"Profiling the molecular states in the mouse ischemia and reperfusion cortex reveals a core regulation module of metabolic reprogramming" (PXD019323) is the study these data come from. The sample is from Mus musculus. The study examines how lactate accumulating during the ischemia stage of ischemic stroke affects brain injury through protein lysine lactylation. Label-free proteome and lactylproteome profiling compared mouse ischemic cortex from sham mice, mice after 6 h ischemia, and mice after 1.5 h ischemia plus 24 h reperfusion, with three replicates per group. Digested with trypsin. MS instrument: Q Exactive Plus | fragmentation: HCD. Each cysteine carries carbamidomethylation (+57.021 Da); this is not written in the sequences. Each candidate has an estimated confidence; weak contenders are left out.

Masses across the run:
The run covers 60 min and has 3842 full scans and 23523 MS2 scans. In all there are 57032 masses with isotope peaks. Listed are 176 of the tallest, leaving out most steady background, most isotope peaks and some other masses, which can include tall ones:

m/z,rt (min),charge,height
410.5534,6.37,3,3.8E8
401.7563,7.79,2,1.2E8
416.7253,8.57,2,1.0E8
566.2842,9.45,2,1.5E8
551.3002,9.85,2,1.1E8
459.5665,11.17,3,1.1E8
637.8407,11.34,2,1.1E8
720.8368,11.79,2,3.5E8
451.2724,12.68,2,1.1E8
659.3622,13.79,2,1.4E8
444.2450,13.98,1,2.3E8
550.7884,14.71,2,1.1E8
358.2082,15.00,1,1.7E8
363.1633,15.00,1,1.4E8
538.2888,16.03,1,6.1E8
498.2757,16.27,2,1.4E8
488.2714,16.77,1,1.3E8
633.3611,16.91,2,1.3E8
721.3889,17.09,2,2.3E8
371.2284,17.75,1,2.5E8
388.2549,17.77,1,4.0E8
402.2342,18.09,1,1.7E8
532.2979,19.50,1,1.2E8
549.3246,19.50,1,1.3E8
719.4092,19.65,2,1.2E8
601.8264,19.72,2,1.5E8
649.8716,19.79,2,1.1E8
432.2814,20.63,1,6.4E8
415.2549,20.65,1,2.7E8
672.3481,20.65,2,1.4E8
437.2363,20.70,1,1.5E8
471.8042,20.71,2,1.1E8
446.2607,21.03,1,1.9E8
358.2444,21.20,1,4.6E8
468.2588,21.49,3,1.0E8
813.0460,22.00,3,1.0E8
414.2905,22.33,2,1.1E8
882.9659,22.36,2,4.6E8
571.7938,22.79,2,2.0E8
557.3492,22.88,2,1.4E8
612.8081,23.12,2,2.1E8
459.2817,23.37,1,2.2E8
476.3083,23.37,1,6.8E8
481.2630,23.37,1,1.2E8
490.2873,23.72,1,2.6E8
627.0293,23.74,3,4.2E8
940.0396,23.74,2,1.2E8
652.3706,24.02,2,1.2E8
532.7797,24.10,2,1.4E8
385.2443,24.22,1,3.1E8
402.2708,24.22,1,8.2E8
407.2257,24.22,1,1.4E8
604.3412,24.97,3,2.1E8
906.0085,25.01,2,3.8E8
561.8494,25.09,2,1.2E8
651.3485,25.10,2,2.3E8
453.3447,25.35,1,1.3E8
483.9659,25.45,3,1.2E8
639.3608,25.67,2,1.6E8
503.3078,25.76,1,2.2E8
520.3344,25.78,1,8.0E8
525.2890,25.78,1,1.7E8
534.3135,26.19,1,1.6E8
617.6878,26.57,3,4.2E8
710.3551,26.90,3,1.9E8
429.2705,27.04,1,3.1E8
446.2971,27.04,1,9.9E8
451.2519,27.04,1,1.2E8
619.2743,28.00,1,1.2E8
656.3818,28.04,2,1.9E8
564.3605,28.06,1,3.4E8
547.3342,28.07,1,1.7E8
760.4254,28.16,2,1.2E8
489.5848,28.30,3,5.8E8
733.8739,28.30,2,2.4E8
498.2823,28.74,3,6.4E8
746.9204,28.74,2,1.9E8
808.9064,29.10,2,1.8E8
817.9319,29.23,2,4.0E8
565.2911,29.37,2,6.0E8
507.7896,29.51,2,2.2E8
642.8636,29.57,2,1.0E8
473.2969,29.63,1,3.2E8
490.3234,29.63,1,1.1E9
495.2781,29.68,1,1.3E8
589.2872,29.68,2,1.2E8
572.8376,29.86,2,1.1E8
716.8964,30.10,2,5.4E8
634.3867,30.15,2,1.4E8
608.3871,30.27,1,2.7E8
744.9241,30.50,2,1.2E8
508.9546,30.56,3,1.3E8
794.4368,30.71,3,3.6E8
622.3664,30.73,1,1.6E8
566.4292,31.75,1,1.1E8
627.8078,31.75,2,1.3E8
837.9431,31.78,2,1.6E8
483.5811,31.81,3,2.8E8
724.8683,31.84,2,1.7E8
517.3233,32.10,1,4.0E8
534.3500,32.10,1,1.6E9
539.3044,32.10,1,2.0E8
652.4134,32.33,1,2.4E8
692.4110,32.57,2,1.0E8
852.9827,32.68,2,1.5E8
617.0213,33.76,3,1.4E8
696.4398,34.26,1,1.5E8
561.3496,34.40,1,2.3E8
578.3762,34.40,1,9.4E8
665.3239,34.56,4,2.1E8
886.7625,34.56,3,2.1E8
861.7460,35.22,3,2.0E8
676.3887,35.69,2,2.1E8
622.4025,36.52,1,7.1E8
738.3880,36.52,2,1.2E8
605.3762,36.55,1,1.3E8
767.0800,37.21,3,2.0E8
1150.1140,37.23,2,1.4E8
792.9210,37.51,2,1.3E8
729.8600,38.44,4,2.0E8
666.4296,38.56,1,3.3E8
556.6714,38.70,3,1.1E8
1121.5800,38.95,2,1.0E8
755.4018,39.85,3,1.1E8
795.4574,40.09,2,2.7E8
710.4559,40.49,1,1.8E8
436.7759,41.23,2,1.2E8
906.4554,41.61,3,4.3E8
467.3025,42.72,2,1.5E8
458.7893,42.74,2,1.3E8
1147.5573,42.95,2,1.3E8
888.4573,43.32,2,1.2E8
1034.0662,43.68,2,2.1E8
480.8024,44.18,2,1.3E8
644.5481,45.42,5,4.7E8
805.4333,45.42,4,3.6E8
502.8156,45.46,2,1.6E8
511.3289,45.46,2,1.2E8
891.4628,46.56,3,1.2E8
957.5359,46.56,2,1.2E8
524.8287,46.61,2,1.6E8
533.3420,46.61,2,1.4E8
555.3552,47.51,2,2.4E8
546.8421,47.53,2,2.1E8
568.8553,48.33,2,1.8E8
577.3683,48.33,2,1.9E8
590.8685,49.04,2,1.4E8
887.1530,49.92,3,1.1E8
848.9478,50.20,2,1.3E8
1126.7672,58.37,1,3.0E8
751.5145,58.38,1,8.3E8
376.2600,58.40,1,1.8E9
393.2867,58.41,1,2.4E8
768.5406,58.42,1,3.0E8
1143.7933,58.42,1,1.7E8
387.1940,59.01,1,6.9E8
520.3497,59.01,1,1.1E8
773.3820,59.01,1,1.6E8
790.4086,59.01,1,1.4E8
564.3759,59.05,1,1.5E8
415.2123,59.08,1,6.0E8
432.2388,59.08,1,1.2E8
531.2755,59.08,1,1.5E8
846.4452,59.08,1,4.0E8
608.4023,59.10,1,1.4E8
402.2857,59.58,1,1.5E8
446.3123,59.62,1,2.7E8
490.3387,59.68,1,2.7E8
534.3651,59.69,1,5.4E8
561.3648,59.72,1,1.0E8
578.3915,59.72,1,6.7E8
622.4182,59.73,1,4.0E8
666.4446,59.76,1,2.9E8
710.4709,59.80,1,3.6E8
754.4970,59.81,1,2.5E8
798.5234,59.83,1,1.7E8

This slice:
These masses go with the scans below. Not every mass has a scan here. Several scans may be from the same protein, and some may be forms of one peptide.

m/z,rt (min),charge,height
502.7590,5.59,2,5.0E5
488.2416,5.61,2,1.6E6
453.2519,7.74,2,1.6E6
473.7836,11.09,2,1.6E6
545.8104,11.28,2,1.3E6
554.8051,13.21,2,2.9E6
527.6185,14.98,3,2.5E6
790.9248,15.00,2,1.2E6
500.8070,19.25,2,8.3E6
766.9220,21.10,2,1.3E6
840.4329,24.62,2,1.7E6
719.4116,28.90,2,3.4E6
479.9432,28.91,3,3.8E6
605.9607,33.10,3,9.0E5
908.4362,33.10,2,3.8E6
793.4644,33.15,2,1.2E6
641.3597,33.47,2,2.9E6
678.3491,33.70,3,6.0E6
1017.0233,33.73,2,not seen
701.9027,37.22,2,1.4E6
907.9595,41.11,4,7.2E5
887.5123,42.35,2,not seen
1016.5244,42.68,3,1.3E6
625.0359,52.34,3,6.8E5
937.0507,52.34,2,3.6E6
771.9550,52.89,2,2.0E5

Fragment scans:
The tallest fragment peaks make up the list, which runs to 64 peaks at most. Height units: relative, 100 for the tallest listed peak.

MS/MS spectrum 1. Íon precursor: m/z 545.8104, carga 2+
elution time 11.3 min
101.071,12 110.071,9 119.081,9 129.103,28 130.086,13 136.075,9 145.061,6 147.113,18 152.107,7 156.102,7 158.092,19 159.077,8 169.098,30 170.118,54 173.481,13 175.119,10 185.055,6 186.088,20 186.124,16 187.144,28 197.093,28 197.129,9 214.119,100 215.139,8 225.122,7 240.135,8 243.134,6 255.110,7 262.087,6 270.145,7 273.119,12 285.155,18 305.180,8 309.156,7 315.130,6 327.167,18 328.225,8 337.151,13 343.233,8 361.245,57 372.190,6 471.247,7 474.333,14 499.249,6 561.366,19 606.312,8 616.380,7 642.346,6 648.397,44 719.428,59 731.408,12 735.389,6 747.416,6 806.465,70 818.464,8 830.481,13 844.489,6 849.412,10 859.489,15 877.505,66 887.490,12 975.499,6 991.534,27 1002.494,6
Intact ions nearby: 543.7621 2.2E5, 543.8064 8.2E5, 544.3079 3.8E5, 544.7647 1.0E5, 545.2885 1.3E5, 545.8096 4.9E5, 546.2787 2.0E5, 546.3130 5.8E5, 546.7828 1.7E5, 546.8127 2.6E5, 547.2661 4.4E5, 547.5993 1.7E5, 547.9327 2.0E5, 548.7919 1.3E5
Possible peptides:
1. VNASASSLK[hydroxyisobutyryl]K (confidence 0.90)
Protein: Fascin (Fscn1, Q61553)
Labelled peaks:
- 129.103: y1-H2O
- 130.086: y1-NH3
- 147.113: y1
- 158.092: internal NA-CO
- 159.077: internal AS
- 186.088: internal NA
- 186.124: a2
- 197.093: b2-NH3
- 214.119: b2
- 255.110: internal NAS-H2O
- 273.119: internal NAS
- 285.155: b3
- 328.225: internal LK[hydroxyisobutyryl]
- 343.233: y2-H2O
- 361.245: y2
- 372.190: b4
- 474.333: y3
- 561.366: y4
- 648.397: y5
- 719.428: y6
- 806.465: y7
- 859.489: y8-H2O
- 877.505: y8
- 991.534: y9

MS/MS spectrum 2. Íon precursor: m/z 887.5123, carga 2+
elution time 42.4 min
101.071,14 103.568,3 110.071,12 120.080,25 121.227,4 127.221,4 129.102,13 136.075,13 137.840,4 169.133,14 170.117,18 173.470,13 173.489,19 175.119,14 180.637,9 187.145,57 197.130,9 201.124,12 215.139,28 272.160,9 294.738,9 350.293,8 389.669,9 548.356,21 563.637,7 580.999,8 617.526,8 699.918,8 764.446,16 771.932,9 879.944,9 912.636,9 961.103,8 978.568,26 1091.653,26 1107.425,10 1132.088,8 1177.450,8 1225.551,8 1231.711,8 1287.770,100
Possible peptides:
1. TLGSQPVLK[hydroxyisobutyryl]TDIFLR (confidence 0.90)
Protein: Semaphorin-4A (Sema4a, Q62178)
Labelled peaks:
- 101.071: imm(Q)
- 120.080: imm(F)
- 175.119: y1
- 187.145: a2
- 197.130: b2-H2O
- 215.139: b2
- 272.160: b3
- 548.356: y4
- 771.932: y13-NH3²⁺
- 978.568: y7
- 1091.653: y8
- 1287.770: y10

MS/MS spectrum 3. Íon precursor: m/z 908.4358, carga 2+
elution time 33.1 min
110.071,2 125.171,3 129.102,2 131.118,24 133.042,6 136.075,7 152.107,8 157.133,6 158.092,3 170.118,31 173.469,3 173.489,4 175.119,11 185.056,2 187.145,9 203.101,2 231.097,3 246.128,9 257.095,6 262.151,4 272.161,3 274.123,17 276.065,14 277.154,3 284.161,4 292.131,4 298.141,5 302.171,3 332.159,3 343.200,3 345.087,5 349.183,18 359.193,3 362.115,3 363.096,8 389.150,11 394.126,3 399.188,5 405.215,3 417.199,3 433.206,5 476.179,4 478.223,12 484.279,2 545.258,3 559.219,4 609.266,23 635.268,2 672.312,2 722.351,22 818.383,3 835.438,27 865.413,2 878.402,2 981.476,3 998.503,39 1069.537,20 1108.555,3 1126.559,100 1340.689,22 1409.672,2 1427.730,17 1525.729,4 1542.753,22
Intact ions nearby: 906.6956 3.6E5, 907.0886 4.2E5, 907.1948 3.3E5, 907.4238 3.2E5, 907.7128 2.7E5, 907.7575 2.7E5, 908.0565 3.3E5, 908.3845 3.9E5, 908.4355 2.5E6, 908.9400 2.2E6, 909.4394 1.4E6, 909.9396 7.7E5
Possible peptides:
1. LCDSK[hydroxyisobutyryl]GAYLLMESSR (confidence 0.90)
Protein: Monoglyceride lipase (Mgll, O35678)
Labelled peaks:
- 133.042: imm(C(cam))
- 136.075: imm(Y)
- 158.092: y1-NH3
- 175.119: y1
- 246.128: a2
- 262.151: y2
- 272.161: internal K[hydroxyisobutyryl]G
- 274.123: b2
- 276.065: internal CD
- 277.154: internal YL
- 284.161: internal SK[hydroxyisobutyryl]-H2O
- 292.131: internal GAY
- 302.171: internal SK[hydroxyisobutyryl]
- 332.159: y3-NH3
- 343.200: internal K[hydroxyisobutyryl]GA
- 345.087: internal CDS-H2O
- 349.183: y3
- 359.193: internal SK[hydroxyisobutyryl]G
- 363.096: internal CDS
- 389.150: b3
- 399.188: internal DSK[hydroxyisobutyryl]-H2O
- 405.215: internal GAYL
- 417.199: internal DSK[hydroxyisobutyryl]
- 476.179: b4
- 478.223: y4
- 609.266: y5
- 672.312: b5-H2O
- 722.351: y6
- 818.383: b7
- 835.438: y7
- 981.476: y8-NH3
- 998.503: y8
- 1069.537: y9
- 1108.555: y10-H2O
- 1126.559: y10
- 1340.689: y11
- 1427.730: y12
- 1525.729: y13-NH3
- 1542.753: y13

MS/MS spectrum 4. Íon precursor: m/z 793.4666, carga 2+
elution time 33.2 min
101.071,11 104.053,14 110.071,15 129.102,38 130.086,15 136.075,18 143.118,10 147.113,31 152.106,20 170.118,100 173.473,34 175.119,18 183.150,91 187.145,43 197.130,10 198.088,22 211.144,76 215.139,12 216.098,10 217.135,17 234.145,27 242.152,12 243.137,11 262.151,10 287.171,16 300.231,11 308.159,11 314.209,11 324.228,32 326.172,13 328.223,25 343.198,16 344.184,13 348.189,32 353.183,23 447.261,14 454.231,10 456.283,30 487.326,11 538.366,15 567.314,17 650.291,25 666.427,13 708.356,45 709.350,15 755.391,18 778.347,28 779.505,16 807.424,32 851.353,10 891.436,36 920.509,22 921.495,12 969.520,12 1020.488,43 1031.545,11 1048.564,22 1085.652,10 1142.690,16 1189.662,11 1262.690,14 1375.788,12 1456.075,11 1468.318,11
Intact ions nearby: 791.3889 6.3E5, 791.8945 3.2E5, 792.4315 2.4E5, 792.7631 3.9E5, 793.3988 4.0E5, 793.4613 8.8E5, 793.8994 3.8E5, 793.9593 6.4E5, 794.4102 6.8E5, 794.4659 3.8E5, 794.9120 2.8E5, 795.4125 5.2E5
Possible peptides:
1. PILK[hydroxyisobutyryl]QLVSSSVNSK (confidence 0.90)
Protein: Cdc42 effector protein 4 (Cdc42ep4, Q9JM96)
Labelled peaks:
- 101.071: imm(Q)
- 129.102: y1-H2O
- 130.086: y1-NH3
- 147.113: y1
- 183.150: a2
- 211.144: b2
- 234.145: y2
- 324.228: b3
- 348.189: y3
- 447.261: y4
- 456.283: internal LK[hydroxyisobutyryl]Q
- 538.366: b4
- 666.427: b5
- 708.356: y7
- 779.505: b6
- 807.424: y8
- 920.509: y9
- 1031.545: y10-NH3
- 1048.564: y10
- 1262.690: y11
- 1375.788: y12

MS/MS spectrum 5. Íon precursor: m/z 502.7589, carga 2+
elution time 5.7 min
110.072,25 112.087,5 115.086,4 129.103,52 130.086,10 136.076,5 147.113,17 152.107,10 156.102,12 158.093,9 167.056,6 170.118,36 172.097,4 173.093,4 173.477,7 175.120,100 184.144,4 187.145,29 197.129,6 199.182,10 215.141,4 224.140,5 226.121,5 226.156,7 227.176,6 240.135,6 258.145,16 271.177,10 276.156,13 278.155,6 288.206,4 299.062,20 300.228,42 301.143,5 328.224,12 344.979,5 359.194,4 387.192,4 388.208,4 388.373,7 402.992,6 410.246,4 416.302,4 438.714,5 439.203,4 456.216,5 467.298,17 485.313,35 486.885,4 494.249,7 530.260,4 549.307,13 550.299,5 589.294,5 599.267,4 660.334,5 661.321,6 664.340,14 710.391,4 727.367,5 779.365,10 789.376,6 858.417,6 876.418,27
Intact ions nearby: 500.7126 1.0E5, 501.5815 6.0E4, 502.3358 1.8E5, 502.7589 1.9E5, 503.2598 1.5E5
Possible peptides:
1. KPDDGK[hydroxyisobutyryl]MK (confidence 0.85)
Protein: Lactoylglutathione lyase (Glo1, Q9CPU0)
Labelled peaks:
- 129.103: y1-H2O
- 130.086: y1-NH3
- 147.113: y1
- 226.156: b2
- 278.155: y2
- 438.714: y7²⁺
- 456.216: b4
- 494.249: precursor-NH3²⁺
- 549.307: y4
- 664.340: y5
- 727.367: b6
- 779.365: y6
- 858.417: b7
- 876.418: y7

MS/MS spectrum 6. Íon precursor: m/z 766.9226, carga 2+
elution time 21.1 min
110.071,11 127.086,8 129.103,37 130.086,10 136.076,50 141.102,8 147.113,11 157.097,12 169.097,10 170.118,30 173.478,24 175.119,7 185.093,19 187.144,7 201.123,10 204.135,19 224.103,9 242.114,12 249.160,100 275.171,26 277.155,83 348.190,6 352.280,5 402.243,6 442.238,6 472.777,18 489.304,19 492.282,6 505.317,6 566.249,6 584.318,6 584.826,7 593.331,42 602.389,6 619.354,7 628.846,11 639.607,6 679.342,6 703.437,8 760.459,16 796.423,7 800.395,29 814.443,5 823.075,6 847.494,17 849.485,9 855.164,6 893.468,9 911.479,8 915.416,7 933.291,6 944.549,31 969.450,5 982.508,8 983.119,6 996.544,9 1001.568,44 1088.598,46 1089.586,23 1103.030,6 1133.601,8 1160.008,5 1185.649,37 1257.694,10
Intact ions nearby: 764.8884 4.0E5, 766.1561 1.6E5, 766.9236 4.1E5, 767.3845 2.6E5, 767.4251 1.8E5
Possible peptides:
1. YLAPSGPSGTLK[hydroxyisobutyryl]AGK (confidence 0.90)
Protein: Fascin (Fscn1, Q61553)
Labelled peaks:
- 129.103: y1-H2O
- 130.086: y1-NH3
- 136.076: imm(Y)
- 141.102: internal AP-CO
- 147.113: y1
- 157.097: internal PS-CO
- 169.097: internal AP
- 185.093: internal PS
- 204.135: y2
- 224.103: internal PSG-H2O
- 242.114: internal PSG
- 249.160: a2
- 275.171: y3
- 277.155: b2
- 348.190: b3
- 472.777: y9²⁺
- 489.304: y4
- 492.282: y10-H2O²⁺
- 584.318: y12-H2O²⁺
- 593.331: y12²⁺
- 602.389: y5
- 628.846: y13²⁺
- 703.437: y6
- 760.459: y7
- 847.494: y8
- 944.549: y9
- 1001.568: y10
- 1088.598: y11
- 1185.649: y12

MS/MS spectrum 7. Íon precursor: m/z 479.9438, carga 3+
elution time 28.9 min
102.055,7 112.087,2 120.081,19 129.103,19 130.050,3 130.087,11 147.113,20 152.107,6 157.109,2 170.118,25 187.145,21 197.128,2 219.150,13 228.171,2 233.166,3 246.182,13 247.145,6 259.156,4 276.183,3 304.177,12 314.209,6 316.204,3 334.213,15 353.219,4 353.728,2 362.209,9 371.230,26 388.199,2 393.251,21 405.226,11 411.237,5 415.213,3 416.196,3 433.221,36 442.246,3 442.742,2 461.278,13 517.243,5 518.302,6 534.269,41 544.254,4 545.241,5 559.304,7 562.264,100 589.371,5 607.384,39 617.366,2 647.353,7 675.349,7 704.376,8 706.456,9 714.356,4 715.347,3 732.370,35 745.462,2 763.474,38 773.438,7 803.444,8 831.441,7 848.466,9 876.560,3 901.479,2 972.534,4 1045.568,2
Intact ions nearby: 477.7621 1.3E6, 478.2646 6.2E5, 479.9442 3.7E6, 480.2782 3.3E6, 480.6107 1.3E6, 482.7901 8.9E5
Possible peptides:
1. RFEELGVK[hydroxyisobutyryl]FVK (confidence 0.90)
Protein: Lactoylglutathione lyase (Glo1, Q9CPU0)
Labelled peaks:
- 102.055: imm(E)
- 112.087: imm(R-NH3)
- 120.081: imm(F)
- 129.103: y1-H2O
- 130.087: y1-NH3
- 147.113: y1
- 197.128: y3²⁺
- 219.150: internal FV-CO
- 228.171: y2-H2O
- 246.182: y2
- 247.145: internal FV
- 276.183: a2
- 304.177: b2
- 314.209: internal VK[hydroxyisobutyryl]
- 334.213: internal K[hydroxyisobutyryl]F-CO
- 353.728: y5²⁺
- 362.209: internal K[hydroxyisobutyryl]F
- 371.230: internal GVK[hydroxyisobutyryl]
- 393.251: y3
- 405.226: a3
- 415.213: b3-H2O
- 416.196: b3-NH3
- 433.221: b3
- 461.278: internal VK[hydroxyisobutyryl]F
- 518.302: internal GVK[hydroxyisobutyryl]F
- 534.269: a4
- 544.254: b4-H2O
- 545.241: b4-NH3
- 562.264: b4
- 589.371: y4-H2O
- 607.384: y4
- 647.353: a5
- 675.349: b5
- 704.376: a6
- 706.456: y5
- 714.356: b6-H2O
- 715.347: b6-NH3
- 732.370: b6
- 763.474: y6
- 803.444: a7
- 831.441: b7
- 876.560: y7
- 1045.568: b8

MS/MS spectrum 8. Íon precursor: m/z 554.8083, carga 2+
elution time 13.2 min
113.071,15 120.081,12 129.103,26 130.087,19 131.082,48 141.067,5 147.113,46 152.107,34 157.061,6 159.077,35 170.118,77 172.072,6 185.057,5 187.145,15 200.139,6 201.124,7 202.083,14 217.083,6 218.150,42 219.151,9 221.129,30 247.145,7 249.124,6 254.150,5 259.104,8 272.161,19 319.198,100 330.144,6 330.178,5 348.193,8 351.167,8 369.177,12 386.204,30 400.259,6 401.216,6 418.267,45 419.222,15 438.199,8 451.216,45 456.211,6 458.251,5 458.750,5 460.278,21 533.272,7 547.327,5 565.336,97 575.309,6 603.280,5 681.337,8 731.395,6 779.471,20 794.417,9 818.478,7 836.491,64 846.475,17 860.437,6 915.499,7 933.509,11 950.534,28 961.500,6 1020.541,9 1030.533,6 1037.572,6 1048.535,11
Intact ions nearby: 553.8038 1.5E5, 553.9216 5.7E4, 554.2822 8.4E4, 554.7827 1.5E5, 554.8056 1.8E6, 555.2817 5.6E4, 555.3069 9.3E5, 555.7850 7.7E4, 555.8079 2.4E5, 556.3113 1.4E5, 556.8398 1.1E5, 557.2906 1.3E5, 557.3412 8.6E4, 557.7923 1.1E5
Possible peptides:
1. ASNGK[hydroxyisobutyryl]FVTAK (confidence 0.90)
Protein: Fascin (Fscn1, Q61553)
Labelled peaks:
- 120.081: imm(F)
- 129.103: y1-H2O
- 130.087: y1-NH3
- 131.082: a2
- 141.067: b2-H2O
- 147.113: y1
- 159.077: b2
- 172.072: internal NG
- 200.139: y2-H2O
- 201.124: y2-NH3
- 202.083: internal SN
- 218.150: y2
- 219.151: internal FV-CO
- 247.145: internal FV
- 259.104: internal SNG
- 272.161: internal GK[hydroxyisobutyryl]
- 319.198: y3
- 330.144: b4
- 348.193: internal FVT
- 386.204: internal NGK[hydroxyisobutyryl]
- 400.259: y4-H2O
- 418.267: y4
- 533.272: internal NGK[hydroxyisobutyryl]F
- 547.327: y5-H2O
- 565.336: y5
- 779.471: y6
- 818.478: y7-H2O
- 836.491: y7
- 933.509: y8-NH3
- 950.534: y8
- 1020.541: y9-NH3
- 1037.572: y9

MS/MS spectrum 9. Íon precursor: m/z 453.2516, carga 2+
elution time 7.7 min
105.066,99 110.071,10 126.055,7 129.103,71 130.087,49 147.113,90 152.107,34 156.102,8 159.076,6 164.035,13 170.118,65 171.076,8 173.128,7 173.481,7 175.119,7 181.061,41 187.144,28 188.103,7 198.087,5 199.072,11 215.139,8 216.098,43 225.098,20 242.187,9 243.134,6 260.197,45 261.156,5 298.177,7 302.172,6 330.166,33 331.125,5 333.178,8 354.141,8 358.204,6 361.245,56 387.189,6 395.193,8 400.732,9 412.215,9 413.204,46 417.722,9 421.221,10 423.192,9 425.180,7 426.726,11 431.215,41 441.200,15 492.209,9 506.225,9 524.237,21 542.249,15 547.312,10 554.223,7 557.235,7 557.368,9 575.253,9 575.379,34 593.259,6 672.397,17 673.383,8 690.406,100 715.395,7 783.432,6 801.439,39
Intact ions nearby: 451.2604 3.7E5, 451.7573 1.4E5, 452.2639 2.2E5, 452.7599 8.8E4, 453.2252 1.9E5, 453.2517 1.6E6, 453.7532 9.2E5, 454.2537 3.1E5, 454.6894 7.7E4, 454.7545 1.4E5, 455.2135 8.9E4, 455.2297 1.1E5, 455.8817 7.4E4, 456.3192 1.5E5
Possible peptides:
1. SQDK[hydroxyisobutyryl]TLK (confidence 0.90)
Protein: Monoglyceride lipase (Mgll, O35678)
Labelled peaks:
- 129.103: y1-H2O
- 130.087: y1-NH3
- 147.113: y1
- 188.103: a2
- 198.087: b2-H2O
- 199.072: b2-NH3
- 216.098: b2
- 242.187: y2-H2O
- 260.197: y2
- 331.125: b3
- 361.245: y3
- 400.732: y6-H2O²⁺
- 413.204: internal DK[hydroxyisobutyryl]T-H2O
- 431.215: internal DK[hydroxyisobutyryl]T
- 557.368: y4-H2O
- 575.379: y4
- 672.397: y5-H2O
- 673.383: y5-NH3
- 690.406: y5
- 801.439: y6-NH3

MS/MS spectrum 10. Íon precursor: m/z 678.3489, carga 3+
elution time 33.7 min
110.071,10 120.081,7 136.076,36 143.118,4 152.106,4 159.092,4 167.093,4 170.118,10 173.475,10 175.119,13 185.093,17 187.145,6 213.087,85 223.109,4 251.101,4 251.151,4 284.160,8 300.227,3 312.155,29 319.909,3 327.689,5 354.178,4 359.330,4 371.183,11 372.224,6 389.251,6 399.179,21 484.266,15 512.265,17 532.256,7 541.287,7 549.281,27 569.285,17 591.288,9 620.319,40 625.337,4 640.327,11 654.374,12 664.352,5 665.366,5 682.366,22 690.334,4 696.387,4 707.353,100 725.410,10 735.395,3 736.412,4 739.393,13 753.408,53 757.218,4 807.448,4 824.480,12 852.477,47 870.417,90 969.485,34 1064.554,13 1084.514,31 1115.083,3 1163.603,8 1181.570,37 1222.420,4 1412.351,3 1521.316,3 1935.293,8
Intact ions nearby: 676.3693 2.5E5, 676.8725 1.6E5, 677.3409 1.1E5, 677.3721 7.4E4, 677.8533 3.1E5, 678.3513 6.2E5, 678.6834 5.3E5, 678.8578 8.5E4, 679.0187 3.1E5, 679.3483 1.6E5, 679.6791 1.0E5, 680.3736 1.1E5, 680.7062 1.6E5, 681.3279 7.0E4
Possible peptides:
1. GFGHIGIAVPDVYSACK[hydroxyisobutyryl]R (confidence 0.90)
Protein: Lactoylglutathione lyase (Glo1, Q9CPU0)
Labelled peaks:
- 110.071: imm(H)
- 120.081: imm(F)
- 136.076: imm(Y)
- 175.119: y1
- 185.093: internal PD-CO
- 213.087: internal PD
- 223.109: internal YS-CO
- 251.101: internal YS
- 251.151: internal HI
- 312.155: internal VPD
- 354.178: y5²⁺
- 371.183: a4
- 372.224: y2-NH3
- 389.251: y2
- 399.179: b4
- 484.266: a5
- 512.265: b5
- 532.256: y3-NH3
- 541.287: a6
- 549.281: y3
- 569.285: b6
- 591.288: y9²⁺
- 620.319: y4
- 654.374: a7
- 664.352: b7-H2O
- 682.366: b7
- 690.334: y5-NH3
- 707.353: y5
- 725.410: a8
- 735.395: b8-H2O
- 753.408: b8
- 824.480: a9
- 852.477: b9
- 870.417: y6
- 969.485: y7
- 1064.554: b11
- 1084.514: y8
- 1181.570: y9

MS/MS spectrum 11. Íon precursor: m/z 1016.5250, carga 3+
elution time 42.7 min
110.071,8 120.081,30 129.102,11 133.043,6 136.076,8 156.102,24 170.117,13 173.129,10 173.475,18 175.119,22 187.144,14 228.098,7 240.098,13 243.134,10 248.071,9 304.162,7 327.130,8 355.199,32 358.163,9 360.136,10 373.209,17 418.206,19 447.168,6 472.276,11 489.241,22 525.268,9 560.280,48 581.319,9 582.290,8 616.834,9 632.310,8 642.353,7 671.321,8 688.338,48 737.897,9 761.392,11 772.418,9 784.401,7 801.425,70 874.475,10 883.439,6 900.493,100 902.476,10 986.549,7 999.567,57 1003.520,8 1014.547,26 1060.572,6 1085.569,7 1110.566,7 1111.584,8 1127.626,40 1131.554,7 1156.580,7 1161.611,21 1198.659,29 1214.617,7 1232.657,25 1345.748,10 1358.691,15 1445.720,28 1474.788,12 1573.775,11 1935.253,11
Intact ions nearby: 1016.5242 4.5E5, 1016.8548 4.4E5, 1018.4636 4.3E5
Possible peptides:
1. ATK[Lactyl]VGKDELFALEQSCAQVVLQAANER (confidence 0.90)
Protein: Fascin (Fscn1, Q61553)
Labelled peaks:
- 120.081: imm(F)
- 133.043: imm(C(cam))
- 175.119: y1
- 243.134: internal EL
- 248.071: internal SC
- 304.162: y2
- 355.199: b3-H2O
- 358.163: internal DEL
- 360.136: internal CAQ
- 373.209: b3
- 418.206: y3
- 447.168: internal QSCA
- 472.276: b4
- 489.241: y4
- 560.280: y5
- 581.319: b10²⁺
- 616.834: b11²⁺
- 671.321: y6-NH3
- 688.338: y6
- 737.897: b13²⁺
- 772.418: b7
- 784.401: y7-NH3
- 801.425: y7
- 900.493: y8
- 986.549: a9
- 999.567: y9
- 1014.547: b9
- 1127.626: y10
- 1161.611: b10
- 1198.659: y11
- 1232.657: b11
- 1345.748: b12
- 1358.691: y12
- 1445.720: y13
- 1474.788: b13
- 1573.775: y14

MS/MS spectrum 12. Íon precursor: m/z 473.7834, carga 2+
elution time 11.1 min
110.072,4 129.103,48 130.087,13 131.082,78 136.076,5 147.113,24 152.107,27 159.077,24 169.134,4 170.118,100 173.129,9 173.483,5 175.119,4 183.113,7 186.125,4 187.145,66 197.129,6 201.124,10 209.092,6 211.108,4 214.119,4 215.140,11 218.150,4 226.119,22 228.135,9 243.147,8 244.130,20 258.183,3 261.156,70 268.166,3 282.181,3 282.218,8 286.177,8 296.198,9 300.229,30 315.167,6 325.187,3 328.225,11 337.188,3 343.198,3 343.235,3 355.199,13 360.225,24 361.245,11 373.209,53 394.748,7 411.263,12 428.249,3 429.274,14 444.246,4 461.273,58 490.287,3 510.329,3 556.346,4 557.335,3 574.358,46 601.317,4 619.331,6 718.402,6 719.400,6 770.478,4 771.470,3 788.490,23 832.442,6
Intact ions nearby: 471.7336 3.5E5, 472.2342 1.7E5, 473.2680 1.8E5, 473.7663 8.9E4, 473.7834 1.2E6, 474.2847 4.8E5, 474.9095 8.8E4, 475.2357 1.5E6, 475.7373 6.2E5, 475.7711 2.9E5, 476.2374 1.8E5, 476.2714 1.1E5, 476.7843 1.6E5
Possible peptides:
1. SAK[hydroxyisobutyryl]ITVNK (confidence 0.90)
Protein: 26S proteasome non-ATPase regulatory subunit 13 (Psmd13, Q9WVJ2)
Labelled peaks:
- 129.103: y1-H2O
- 130.087: y1-NH3
- 131.082: a2
- 147.113: y1
- 159.077: b2
- 173.129: internal TV-CO
- 183.113: internal TV-H2O
- 186.125: internal VN-CO
- 187.145: internal IT-CO
- 197.129: internal IT-H2O
- 201.124: internal TV
- 214.119: internal VN
- 215.140: internal IT
- 243.147: y2-H2O
- 244.130: y2-NH3
- 258.183: internal AK[hydroxyisobutyryl]-CO
- 261.156: y2
- 286.177: internal AK[hydroxyisobutyryl]
- 300.229: internal K[hydroxyisobutyryl]I-CO
- 315.167: internal TVN
- 328.225: internal K[hydroxyisobutyryl]I
- 343.198: y3-NH3
- 355.199: b3-H2O
- 360.225: y3
- 373.209: b3
- 394.748: y6²⁺
- 411.263: internal K[hydroxyisobutyryl]IT-H2O
- 428.249: internal ITVN
- 429.274: internal K[hydroxyisobutyryl]IT
- 444.246: y4-NH3
- 461.273: y4
- 556.346: y5-H2O
- 557.335: y5-NH3
- 574.358: y5
- 770.478: y6-H2O
- 771.470: y6-NH3
- 788.490: y6

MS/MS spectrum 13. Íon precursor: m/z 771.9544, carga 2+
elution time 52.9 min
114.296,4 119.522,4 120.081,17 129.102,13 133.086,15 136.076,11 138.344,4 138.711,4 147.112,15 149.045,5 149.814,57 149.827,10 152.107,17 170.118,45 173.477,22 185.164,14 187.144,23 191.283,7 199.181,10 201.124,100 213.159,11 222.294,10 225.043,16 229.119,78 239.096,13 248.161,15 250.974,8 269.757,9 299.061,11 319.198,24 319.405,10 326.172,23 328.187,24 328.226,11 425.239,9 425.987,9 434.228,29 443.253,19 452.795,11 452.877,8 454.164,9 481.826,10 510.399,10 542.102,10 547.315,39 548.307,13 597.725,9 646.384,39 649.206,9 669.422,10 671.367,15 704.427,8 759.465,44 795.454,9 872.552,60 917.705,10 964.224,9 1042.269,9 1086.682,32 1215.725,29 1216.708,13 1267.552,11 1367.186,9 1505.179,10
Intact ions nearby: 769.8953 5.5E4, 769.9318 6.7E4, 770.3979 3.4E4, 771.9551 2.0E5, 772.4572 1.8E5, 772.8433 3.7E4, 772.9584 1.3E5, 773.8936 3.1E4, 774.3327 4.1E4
Possible peptides:
1. DLVEK[hydroxyisobutyryl]LLVLDATK (confidence 0.90)
Protein: 3-phosphoinositide-dependent protein kinase 1 (Pdpk1, Q9Z2A0)
Labelled peaks:
- 129.102: y1-H2O
- 147.112: y1
- 185.164: internal LV-CO
- 201.124: a2
- 213.159: internal LV
- 229.119: b2
- 248.161: y2
- 319.198: y3
- 328.187: b3
- 328.226: internal K[hydroxyisobutyryl]L
- 425.239: internal VEK[hydroxyisobutyryl]-H2O
- 434.228: y4
- 443.253: internal VEK[hydroxyisobutyryl]
- 547.315: y5
- 646.384: y6
- 671.367: b5
- 759.465: y7
- 872.552: y8
- 1086.682: y9
- 1215.725: y10

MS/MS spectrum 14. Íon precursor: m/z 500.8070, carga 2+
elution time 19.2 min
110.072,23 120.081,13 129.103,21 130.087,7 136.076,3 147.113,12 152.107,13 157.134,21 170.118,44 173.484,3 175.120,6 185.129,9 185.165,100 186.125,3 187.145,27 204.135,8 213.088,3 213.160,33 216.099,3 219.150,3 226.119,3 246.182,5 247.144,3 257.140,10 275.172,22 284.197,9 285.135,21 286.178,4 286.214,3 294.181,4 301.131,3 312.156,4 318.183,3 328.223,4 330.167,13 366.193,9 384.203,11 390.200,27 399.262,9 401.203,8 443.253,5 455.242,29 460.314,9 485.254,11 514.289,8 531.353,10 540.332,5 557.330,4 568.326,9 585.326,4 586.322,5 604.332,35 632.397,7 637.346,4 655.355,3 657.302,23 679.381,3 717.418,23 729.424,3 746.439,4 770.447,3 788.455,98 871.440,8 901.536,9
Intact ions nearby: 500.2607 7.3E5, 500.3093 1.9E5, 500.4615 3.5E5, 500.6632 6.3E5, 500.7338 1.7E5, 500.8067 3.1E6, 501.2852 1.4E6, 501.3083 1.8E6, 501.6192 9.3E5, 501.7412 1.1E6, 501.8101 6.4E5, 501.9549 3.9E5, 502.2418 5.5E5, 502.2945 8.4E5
Possible peptides:
1. VLALQDK[hydroxyisobutyryl]K (confidence 0.90)
Protein: Spectrin beta, non-erythrocytic 5 (Sptbn5, A0A571BF02)
Labelled peaks:
- 129.103: y1-H2O
- 130.087: y1-NH3
- 147.113: y1
- 185.165: a2
- 213.160: b2
- 284.197: b3
- 586.322: y4-H2O
- 604.332: y4
- 717.418: y5
- 770.447: y6-H2O
- 788.455: y6
- 901.536: y7

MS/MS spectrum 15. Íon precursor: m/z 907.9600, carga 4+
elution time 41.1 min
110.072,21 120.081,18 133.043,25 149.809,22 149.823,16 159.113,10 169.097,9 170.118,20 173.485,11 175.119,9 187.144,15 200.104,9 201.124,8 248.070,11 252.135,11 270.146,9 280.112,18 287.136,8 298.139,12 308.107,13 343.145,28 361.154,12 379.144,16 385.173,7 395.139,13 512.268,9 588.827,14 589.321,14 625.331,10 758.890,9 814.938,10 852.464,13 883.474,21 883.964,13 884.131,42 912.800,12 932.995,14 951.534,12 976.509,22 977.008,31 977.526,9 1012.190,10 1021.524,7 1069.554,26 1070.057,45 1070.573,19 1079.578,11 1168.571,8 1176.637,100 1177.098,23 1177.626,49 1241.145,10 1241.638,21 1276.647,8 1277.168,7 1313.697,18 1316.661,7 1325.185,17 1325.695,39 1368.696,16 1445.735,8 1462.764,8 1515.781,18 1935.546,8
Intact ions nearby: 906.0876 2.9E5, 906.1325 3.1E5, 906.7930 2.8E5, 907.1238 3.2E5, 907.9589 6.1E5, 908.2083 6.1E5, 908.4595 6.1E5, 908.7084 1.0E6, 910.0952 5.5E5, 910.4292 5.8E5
Possible peptides:
1. LSCFAQSVSPAEK[hydroxyisobutyryl]WSVHIAMHPQVNIYSVTR (confidence 0.85)
Protein: Fascin (Fscn1, Q61553)
Labelled peaks:
- 110.072: imm(H)
- 120.081: imm(F)
- 133.043: imm(C(cam))
- 169.097: internal PA
- 175.119: y1
- 200.104: internal AQ
- 201.124: b2
- 248.070: internal SC
- 280.112: internal CF-CO
- 287.136: internal AQS
- 298.139: internal PAE
- 308.107: internal CF
- 343.145: b3-H2O
- 361.154: b3
- 379.144: internal CFA
- 385.173: internal SPAE
- 395.139: internal SCF
- 512.268: internal PAEK[hydroxyisobutyryl]
- 588.827: y10²⁺
- 589.321: y15³⁺
- 625.331: y5
- 814.938: y14²⁺
- 852.464: y7
- 883.474: y15²⁺
- 912.800: y23³⁺
- 932.995: y16²⁺
- 951.534: y8
- 976.509: y17²⁺
- 977.008: y17²⁺ M+1
- 1069.554: y18²⁺
- 1070.057: y18²⁺ M+1
- 1079.578: y9
- 1176.637: y10
- 1241.145: y20²⁺
- 1241.638: y20²⁺ M+1
- 1276.647: y21²⁺
- 1313.697: y11
- 1316.661: y22-NH3²⁺
- 1325.185: y22²⁺
- 1325.695: y22²⁺ M+1
- 1368.696: y23²⁺
- 1515.781: y13

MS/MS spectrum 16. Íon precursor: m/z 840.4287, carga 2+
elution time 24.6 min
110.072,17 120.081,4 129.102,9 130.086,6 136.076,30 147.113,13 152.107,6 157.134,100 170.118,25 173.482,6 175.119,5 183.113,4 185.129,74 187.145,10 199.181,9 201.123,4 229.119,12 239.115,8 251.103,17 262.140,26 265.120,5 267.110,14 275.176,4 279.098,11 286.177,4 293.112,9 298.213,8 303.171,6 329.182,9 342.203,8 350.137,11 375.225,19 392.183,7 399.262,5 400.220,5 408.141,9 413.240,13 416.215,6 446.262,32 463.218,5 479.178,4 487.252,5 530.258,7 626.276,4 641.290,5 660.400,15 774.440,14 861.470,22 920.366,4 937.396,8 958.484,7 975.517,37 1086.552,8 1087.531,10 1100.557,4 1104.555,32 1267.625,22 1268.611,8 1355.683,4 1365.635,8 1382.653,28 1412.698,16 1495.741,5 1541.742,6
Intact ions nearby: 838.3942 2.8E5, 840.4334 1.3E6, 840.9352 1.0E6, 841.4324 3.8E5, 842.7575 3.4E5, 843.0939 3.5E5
Possible peptides:
1. ALIDYENSNK[hydroxyisobutyryl]ALDK (confidence 0.90)
Protein: Sorting nexin-5 (Snx5, Q9D8U8)
Labelled peaks:
- 129.102: y1-H2O
- 130.086: y1-NH3
- 136.076: imm(Y)
- 147.113: y1
- 157.134: a2
- 185.129: b2
- 201.123: internal ID-CO
- 229.119: internal ID
- 251.103: internal DY-CO
- 262.140: y2
- 265.120: internal YE-CO
- 279.098: internal DY
- 286.177: internal K[hydroxyisobutyryl]A
- 293.112: internal YE
- 298.213: b3
- 329.182: internal NK[hydroxyisobutyryl]
- 342.203: internal LID
- 375.225: y3
- 392.183: internal IDY
- 399.262: internal K[hydroxyisobutyryl]AL
- 400.220: internal NK[hydroxyisobutyryl]A
- 408.141: internal DYE
- 413.240: b4
- 416.215: internal SNK[hydroxyisobutyryl]
- 446.262: y4
- 487.252: internal SNK[hydroxyisobutyryl]A
- 530.258: internal NSNK[hydroxyisobutyryl]
- 660.400: y5
- 774.440: y6
- 861.470: y7
- 958.484: y8-NH3
- 975.517: y8
- 1086.552: y9-H2O
- 1087.531: y9-NH3
- 1104.555: y9
- 1267.625: y10
- 1365.635: y11-NH3
- 1382.653: y11
- 1495.741: y12

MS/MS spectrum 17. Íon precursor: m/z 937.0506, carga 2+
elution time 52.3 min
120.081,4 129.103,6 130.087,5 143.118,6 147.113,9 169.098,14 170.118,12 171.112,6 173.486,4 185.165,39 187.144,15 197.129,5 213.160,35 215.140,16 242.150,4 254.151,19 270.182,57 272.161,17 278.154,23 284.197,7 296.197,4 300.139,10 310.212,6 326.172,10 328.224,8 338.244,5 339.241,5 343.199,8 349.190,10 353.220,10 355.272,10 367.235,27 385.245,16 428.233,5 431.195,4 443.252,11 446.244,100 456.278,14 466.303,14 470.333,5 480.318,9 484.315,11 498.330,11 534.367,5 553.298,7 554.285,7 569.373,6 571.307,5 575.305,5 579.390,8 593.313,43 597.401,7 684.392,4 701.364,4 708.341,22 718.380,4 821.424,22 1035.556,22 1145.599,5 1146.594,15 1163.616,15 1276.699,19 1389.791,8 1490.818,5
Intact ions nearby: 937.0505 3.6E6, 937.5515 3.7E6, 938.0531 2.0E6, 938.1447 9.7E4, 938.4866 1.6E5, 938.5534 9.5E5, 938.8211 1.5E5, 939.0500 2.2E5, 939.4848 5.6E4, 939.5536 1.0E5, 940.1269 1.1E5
Possible peptides:
1. VLGLTLLQK[hydroxyisobutyryl]LDFPAMK (confidence 0.90)
Protein: Lactoylglutathione lyase (Glo1, Q9CPU0)
Labelled peaks:
- 120.081: imm(F)
- 129.103: y1-H2O
- 130.087: y1-NH3
- 143.118: internal LG-CO
- 147.113: y1
- 169.098: internal PA
- 171.112: internal LG
- 185.165: a2
- 187.144: internal LT-CO
- 197.129: internal LT-H2O
- 213.160: b2
- 215.140: internal LT
- 242.150: internal LQ
- 254.151: internal GLT-H2O
- 270.182: b3
- 272.161: internal GLT
- 278.154: y2
- 284.197: internal LGL
- 300.139: internal PAM
- 328.224: internal K[hydroxyisobutyryl]L
- 343.199: internal QK[hydroxyisobutyryl]
- 349.190: y3
- 385.245: internal LGLT
- 428.233: y4-H2O
- 431.195: internal DFPA
- 443.252: internal K[hydroxyisobutyryl]LD
- 446.244: y4
- 466.303: b5-H2O
- 484.315: b5
- 571.307: internal QK[hydroxyisobutyryl]LD
- 579.390: b6-H2O
- 593.313: y5
- 597.401: b6
- 708.341: y6
- 821.424: y7
- 1035.556: y8
- 1145.599: y9-H2O
- 1146.594: y9-NH3
- 1163.616: y9
- 1276.699: y10
- 1389.791: y11

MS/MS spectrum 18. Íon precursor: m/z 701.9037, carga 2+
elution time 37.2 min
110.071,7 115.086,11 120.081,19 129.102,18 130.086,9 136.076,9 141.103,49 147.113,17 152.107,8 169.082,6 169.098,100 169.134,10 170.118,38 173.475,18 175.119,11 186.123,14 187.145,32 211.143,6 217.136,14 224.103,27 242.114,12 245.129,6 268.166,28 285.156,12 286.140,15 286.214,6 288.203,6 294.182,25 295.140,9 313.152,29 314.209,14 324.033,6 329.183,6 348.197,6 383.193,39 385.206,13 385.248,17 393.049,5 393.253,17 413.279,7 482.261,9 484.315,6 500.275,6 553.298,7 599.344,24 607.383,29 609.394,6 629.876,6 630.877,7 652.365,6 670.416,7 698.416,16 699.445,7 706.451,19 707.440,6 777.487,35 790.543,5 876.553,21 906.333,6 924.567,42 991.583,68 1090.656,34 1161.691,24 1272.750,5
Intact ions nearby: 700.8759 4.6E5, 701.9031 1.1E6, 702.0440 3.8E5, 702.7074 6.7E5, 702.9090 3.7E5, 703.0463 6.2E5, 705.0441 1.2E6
Possible peptides:
1. GSPAVDVAVK[hydroxyisobutyryl]VFK (confidence 0.90)
Protein: Transthyretin (Ttr, P07309)
Labelled peaks:
- 120.081: imm(F)
- 129.102: y1-H2O
- 130.086: y1-NH3
- 147.113: y1
- 224.103: b3-H2O
- 242.114: b3
- 268.166: internal PAV
- 285.156: a4
- 286.140: internal AVD
- 294.182: y2
- 295.140: b4-H2O
- 313.152: b4
- 383.193: internal PAVD
- 385.248: internal AVK[hydroxyisobutyryl]
- 393.253: y3
- 413.279: internal VK[hydroxyisobutyryl]V
- 482.261: internal PAVDV
- 484.315: internal VAVK[hydroxyisobutyryl]
- 553.298: internal PAVDVA
- 607.383: y4
- 629.876: y11²⁺
- 706.451: y5
- 777.487: y6
- 876.553: y7
- 991.583: y8
- 1090.656: y9
- 1161.691: y10

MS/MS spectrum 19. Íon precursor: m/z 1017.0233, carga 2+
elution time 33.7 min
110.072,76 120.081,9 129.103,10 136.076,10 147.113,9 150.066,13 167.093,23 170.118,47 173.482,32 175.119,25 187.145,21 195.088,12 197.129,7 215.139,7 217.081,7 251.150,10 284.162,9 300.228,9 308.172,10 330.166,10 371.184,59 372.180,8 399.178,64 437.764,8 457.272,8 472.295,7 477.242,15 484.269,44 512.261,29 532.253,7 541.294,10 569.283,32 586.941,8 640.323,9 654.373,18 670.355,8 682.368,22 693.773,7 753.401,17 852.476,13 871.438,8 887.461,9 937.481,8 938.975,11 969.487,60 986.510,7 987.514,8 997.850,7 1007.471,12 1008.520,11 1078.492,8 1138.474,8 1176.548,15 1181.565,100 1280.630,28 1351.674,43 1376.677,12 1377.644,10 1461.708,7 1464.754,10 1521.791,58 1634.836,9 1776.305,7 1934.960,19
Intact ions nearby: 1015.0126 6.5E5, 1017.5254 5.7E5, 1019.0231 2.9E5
Possible peptides:
1. GFGHIGIAVPDVYSACK[hydroxyisobutyryl]R (confidence 0.40)
Protein: Lactoylglutathione lyase (Glo1, Q9CPU0), if the peptide is right
Labelled peaks:
- 110.072: imm(H)
- 120.081: imm(F)
- 136.076: imm(Y)
- 167.093: internal GH-CO
- 175.119: y1
- 195.088: internal GH
- 197.129: internal VP
- 251.150: internal HI
- 308.172: internal GHI
- 371.184: a4
- 399.178: b4
- 484.269: a5
- 512.261: b5
- 532.253: y3-NH3
- 569.283: b6
- 654.373: a7
- 682.368: b7
- 753.401: b8
- 852.476: b9
- 969.487: y7
- 1008.520: precursor-NH3²⁺
- 1181.565: y9
- 1280.630: y10
- 1351.674: y11
- 1464.754: y12
- 1521.791: y13
- 1634.836: y14

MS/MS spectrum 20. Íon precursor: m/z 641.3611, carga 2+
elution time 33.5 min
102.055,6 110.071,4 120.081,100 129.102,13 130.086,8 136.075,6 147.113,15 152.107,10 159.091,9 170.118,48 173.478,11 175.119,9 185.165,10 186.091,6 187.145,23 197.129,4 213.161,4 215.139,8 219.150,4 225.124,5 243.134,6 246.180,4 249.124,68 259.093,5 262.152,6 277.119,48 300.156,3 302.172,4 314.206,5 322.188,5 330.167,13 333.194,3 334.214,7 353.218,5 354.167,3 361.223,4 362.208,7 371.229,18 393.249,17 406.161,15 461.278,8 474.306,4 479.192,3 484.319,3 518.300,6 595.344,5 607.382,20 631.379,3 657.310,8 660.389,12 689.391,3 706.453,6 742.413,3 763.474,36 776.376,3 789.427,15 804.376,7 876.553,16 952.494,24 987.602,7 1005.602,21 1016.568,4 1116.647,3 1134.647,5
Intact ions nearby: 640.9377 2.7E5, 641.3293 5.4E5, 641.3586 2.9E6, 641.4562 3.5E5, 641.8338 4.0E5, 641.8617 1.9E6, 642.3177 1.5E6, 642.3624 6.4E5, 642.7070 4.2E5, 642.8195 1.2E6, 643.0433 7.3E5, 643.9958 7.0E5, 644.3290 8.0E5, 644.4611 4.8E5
Compared with scan 7, the neutral mass is about 156.10 Da lighter. Recurring here: that scan's y1, y2, y3, y4, y5, y6 and y7. Moved by the same mass: scan 7's b3 to 277.119 (b2 here), b4 to 406.161 (b3 here).
Possible peptides:
1. FEELGVK[hydroxyisobutyryl]FVK (confidence 0.90)
Protein: Lactoylglutathione lyase (Glo1, Q9CPU0)
Labelled peaks:
- 102.055: imm(E)
- 120.081: imm(F)
- 129.102: y1-H2O
- 130.086: y1-NH3
- 147.113: y1
- 215.139: internal EL-CO
- 225.124: internal EL-H2O
- 243.134: internal EL
- 246.180: y2
- 249.124: a2
- 259.093: internal EE
- 277.119: b2
- 300.156: internal ELG
- 314.206: internal VK[hydroxyisobutyryl]
- 334.214: internal K[hydroxyisobutyryl]F-CO
- 362.208: internal K[hydroxyisobutyryl]F
- 371.229: internal GVK[hydroxyisobutyryl]
- 393.249: y3
- 406.161: b3
- 461.278: internal VK[hydroxyisobutyryl]F
- 518.300: internal GVK[hydroxyisobutyryl]F
- 607.382: y4
- 706.453: y5
- 763.474: y6
- 876.553: y7
- 1005.602: y8
- 1134.647: y9

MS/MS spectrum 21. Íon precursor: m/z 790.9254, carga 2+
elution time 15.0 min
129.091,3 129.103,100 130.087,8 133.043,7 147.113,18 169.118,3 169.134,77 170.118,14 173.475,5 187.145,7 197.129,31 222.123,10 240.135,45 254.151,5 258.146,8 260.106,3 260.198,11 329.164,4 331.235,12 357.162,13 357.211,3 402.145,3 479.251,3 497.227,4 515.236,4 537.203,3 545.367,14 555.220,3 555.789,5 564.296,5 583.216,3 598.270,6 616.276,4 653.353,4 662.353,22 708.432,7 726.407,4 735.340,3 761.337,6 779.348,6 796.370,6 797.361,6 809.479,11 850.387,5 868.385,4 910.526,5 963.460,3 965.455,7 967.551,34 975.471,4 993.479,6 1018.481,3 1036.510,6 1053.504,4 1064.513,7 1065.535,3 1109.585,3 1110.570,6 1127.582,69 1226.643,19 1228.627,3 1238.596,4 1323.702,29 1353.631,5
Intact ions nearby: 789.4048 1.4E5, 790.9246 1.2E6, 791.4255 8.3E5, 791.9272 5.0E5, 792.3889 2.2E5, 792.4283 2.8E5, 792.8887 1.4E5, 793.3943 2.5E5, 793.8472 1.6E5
Possible peptides:
1. EKPVCGTTYK[hydroxyisobutyryl]ALK (confidence 0.90)
Protein: Caprin-1 (Caprin1, Q60865)
Labelled peaks:
- 129.103: y1-H2O
- 130.087: y1-NH3
- 133.043: imm(C(cam))
- 147.113: y1
- 169.134: internal PV-CO
- 197.129: internal PV
- 240.135: b2-H2O
- 258.146: b2
- 260.106: internal VC
- 260.198: y2
- 331.235: y3
- 357.162: internal PVC
- 479.251: internal TYK[hydroxyisobutyryl]
- 545.367: y4
- 564.296: y9²⁺
- 616.276: internal PVCGTT
- 653.353: y11-H2O²⁺
- 662.353: y11²⁺
- 708.432: y5
- 726.407: y12²⁺
- 809.479: y6
- 910.526: y7
- 967.551: y8
- 1127.582: y9
- 1226.643: y10
- 1323.702: y11

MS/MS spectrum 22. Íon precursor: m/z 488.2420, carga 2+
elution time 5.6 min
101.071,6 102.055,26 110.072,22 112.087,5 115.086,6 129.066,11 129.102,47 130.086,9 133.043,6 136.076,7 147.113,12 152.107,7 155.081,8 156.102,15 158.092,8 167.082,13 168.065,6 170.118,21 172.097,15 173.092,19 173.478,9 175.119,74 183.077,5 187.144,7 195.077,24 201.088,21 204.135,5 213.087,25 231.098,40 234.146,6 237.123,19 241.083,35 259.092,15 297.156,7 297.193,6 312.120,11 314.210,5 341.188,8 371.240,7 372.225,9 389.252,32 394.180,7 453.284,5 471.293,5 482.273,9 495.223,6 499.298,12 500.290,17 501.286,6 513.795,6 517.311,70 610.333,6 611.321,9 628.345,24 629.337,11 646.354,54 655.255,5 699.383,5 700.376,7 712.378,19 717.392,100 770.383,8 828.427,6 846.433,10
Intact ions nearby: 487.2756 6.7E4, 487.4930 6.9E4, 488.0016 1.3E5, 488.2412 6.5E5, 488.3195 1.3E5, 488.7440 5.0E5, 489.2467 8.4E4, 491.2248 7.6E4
Possible peptides:
1. EEAEQK[hydroxyisobutyryl]R (confidence 0.90)
Protein: Caprin-1 (Caprin1, Q60865)
Labelled peaks:
- 101.071: imm(Q)
- 102.055: a1
- 112.087: imm(R-NH3)
- 158.092: y1-NH3
- 173.092: internal EA-CO
- 175.119: y1
- 183.077: internal EA-H2O
- 201.088: internal EA
- 231.098: a2
- 241.083: b2-H2O
- 259.092: b2
- 312.120: b3-H2O
- 371.240: y2-H2O
- 372.225: y2-NH3
- 389.252: y2
- 499.298: y3-H2O
- 517.311: y3
- 628.345: y4-H2O
- 646.354: y4
- 699.383: y5-H2O
- 717.392: y5
- 828.427: y6-H2O
- 846.433: y6

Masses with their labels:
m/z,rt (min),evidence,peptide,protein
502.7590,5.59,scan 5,KPDDGK[hydroxyisobutyryl]MK,Glo1
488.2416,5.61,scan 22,EEAEQK[hydroxyisobutyryl]R,Caprin1
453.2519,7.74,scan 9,SQDK[hydroxyisobutyryl]TLK,Mgll
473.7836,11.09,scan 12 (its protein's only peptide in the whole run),SAK[hydroxyisobutyryl]ITVNK,Psmd13 (rests on one peptide)
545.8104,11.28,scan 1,VNASASSLK[hydroxyisobutyryl]K,Fscn1
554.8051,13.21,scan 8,ASNGK[hydroxyisobutyryl]FVTAK,Fscn1
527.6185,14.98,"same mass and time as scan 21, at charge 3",EKPVCGTTYK[hydroxyisobutyryl]ALK,Caprin1
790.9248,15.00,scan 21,EKPVCGTTYK[hydroxyisobutyryl]ALK,Caprin1
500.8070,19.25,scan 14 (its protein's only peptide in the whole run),VLALQDK[hydroxyisobutyryl]K,Sptbn5 (rests on one peptide)
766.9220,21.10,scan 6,YLAPSGPSGTLK[hydroxyisobutyryl]AGK,Fscn1
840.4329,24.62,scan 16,ALIDYENSNK[hydroxyisobutyryl]ALDK,Snx5
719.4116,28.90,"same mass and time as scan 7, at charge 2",RFEELGVK[hydroxyisobutyryl]FVK,Glo1
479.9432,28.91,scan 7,RFEELGVK[hydroxyisobutyryl]FVK,Glo1
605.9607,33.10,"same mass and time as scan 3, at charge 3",LCDSK[hydroxyisobutyryl]GAYLLMESSR,Mgll
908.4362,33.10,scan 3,LCDSK[hydroxyisobutyryl]GAYLLMESSR,Mgll
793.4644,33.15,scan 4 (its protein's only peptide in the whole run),PILK[hydroxyisobutyryl]QLVSSSVNSK,Cdc42ep4 (rests on one peptide)
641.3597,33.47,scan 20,FEELGVK[hydroxyisobutyryl]FVK,Glo1
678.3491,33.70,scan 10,GFGHIGIAVPDVYSACK[hydroxyisobutyryl]R,Glo1
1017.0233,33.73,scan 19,GFGHIGIAVPDVYSACK[hydroxyisobutyryl]R (only a guess),"Glo1, if the peptide is right"
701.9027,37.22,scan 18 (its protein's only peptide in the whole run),GSPAVDVAVK[hydroxyisobutyryl]VFK,Ttr (rests on one peptide)
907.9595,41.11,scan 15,LSCFAQSVSPAEK[hydroxyisobutyryl]WSVHIAMHPQVNIYSVTR,Fscn1
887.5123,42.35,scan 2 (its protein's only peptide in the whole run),TLGSQPVLK[hydroxyisobutyryl]TDIFLR,Sema4a (rests on one peptide)
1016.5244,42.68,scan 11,ATK[Lactyl]VGKDELFALEQSCAQVVLQAANER,Fscn1
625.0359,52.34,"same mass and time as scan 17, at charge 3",VLGLTLLQK[hydroxyisobutyryl]LDFPAMK,Glo1
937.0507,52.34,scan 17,VLGLTLLQK[hydroxyisobutyryl]LDFPAMK,Glo1
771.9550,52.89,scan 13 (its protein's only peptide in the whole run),DLVEK[hydroxyisobutyryl]LLVLDATK,Pdpk1 (rests on one peptide)

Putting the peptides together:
- Scans 1, 6, 8, 11 and 15: 5 peptides of Fascin (Fscn1, Q61553). These scans cover residues 33-42, 119-149, 230-271 and 349-358 of its 493 residues.
- Scans 3 and 9: 2 peptides of Monoglyceride lipase (Mgll, O35678). These scans cover residues 241-262 of its 303 residues.
- Scans 5, 7, 10, 17 and 20: 5 peptides of Lactoylglutathione lyase (Glo1, Q9CPU0). These scans cover residues 52-67 and 124-159 of its 184 residues. Scan 19 may belong here too.
- Scans 21 and 22: 2 peptides of Caprin-1 (Caprin1, Q60865). These scans cover residues 137-143 and 220-232 of its 707 residues.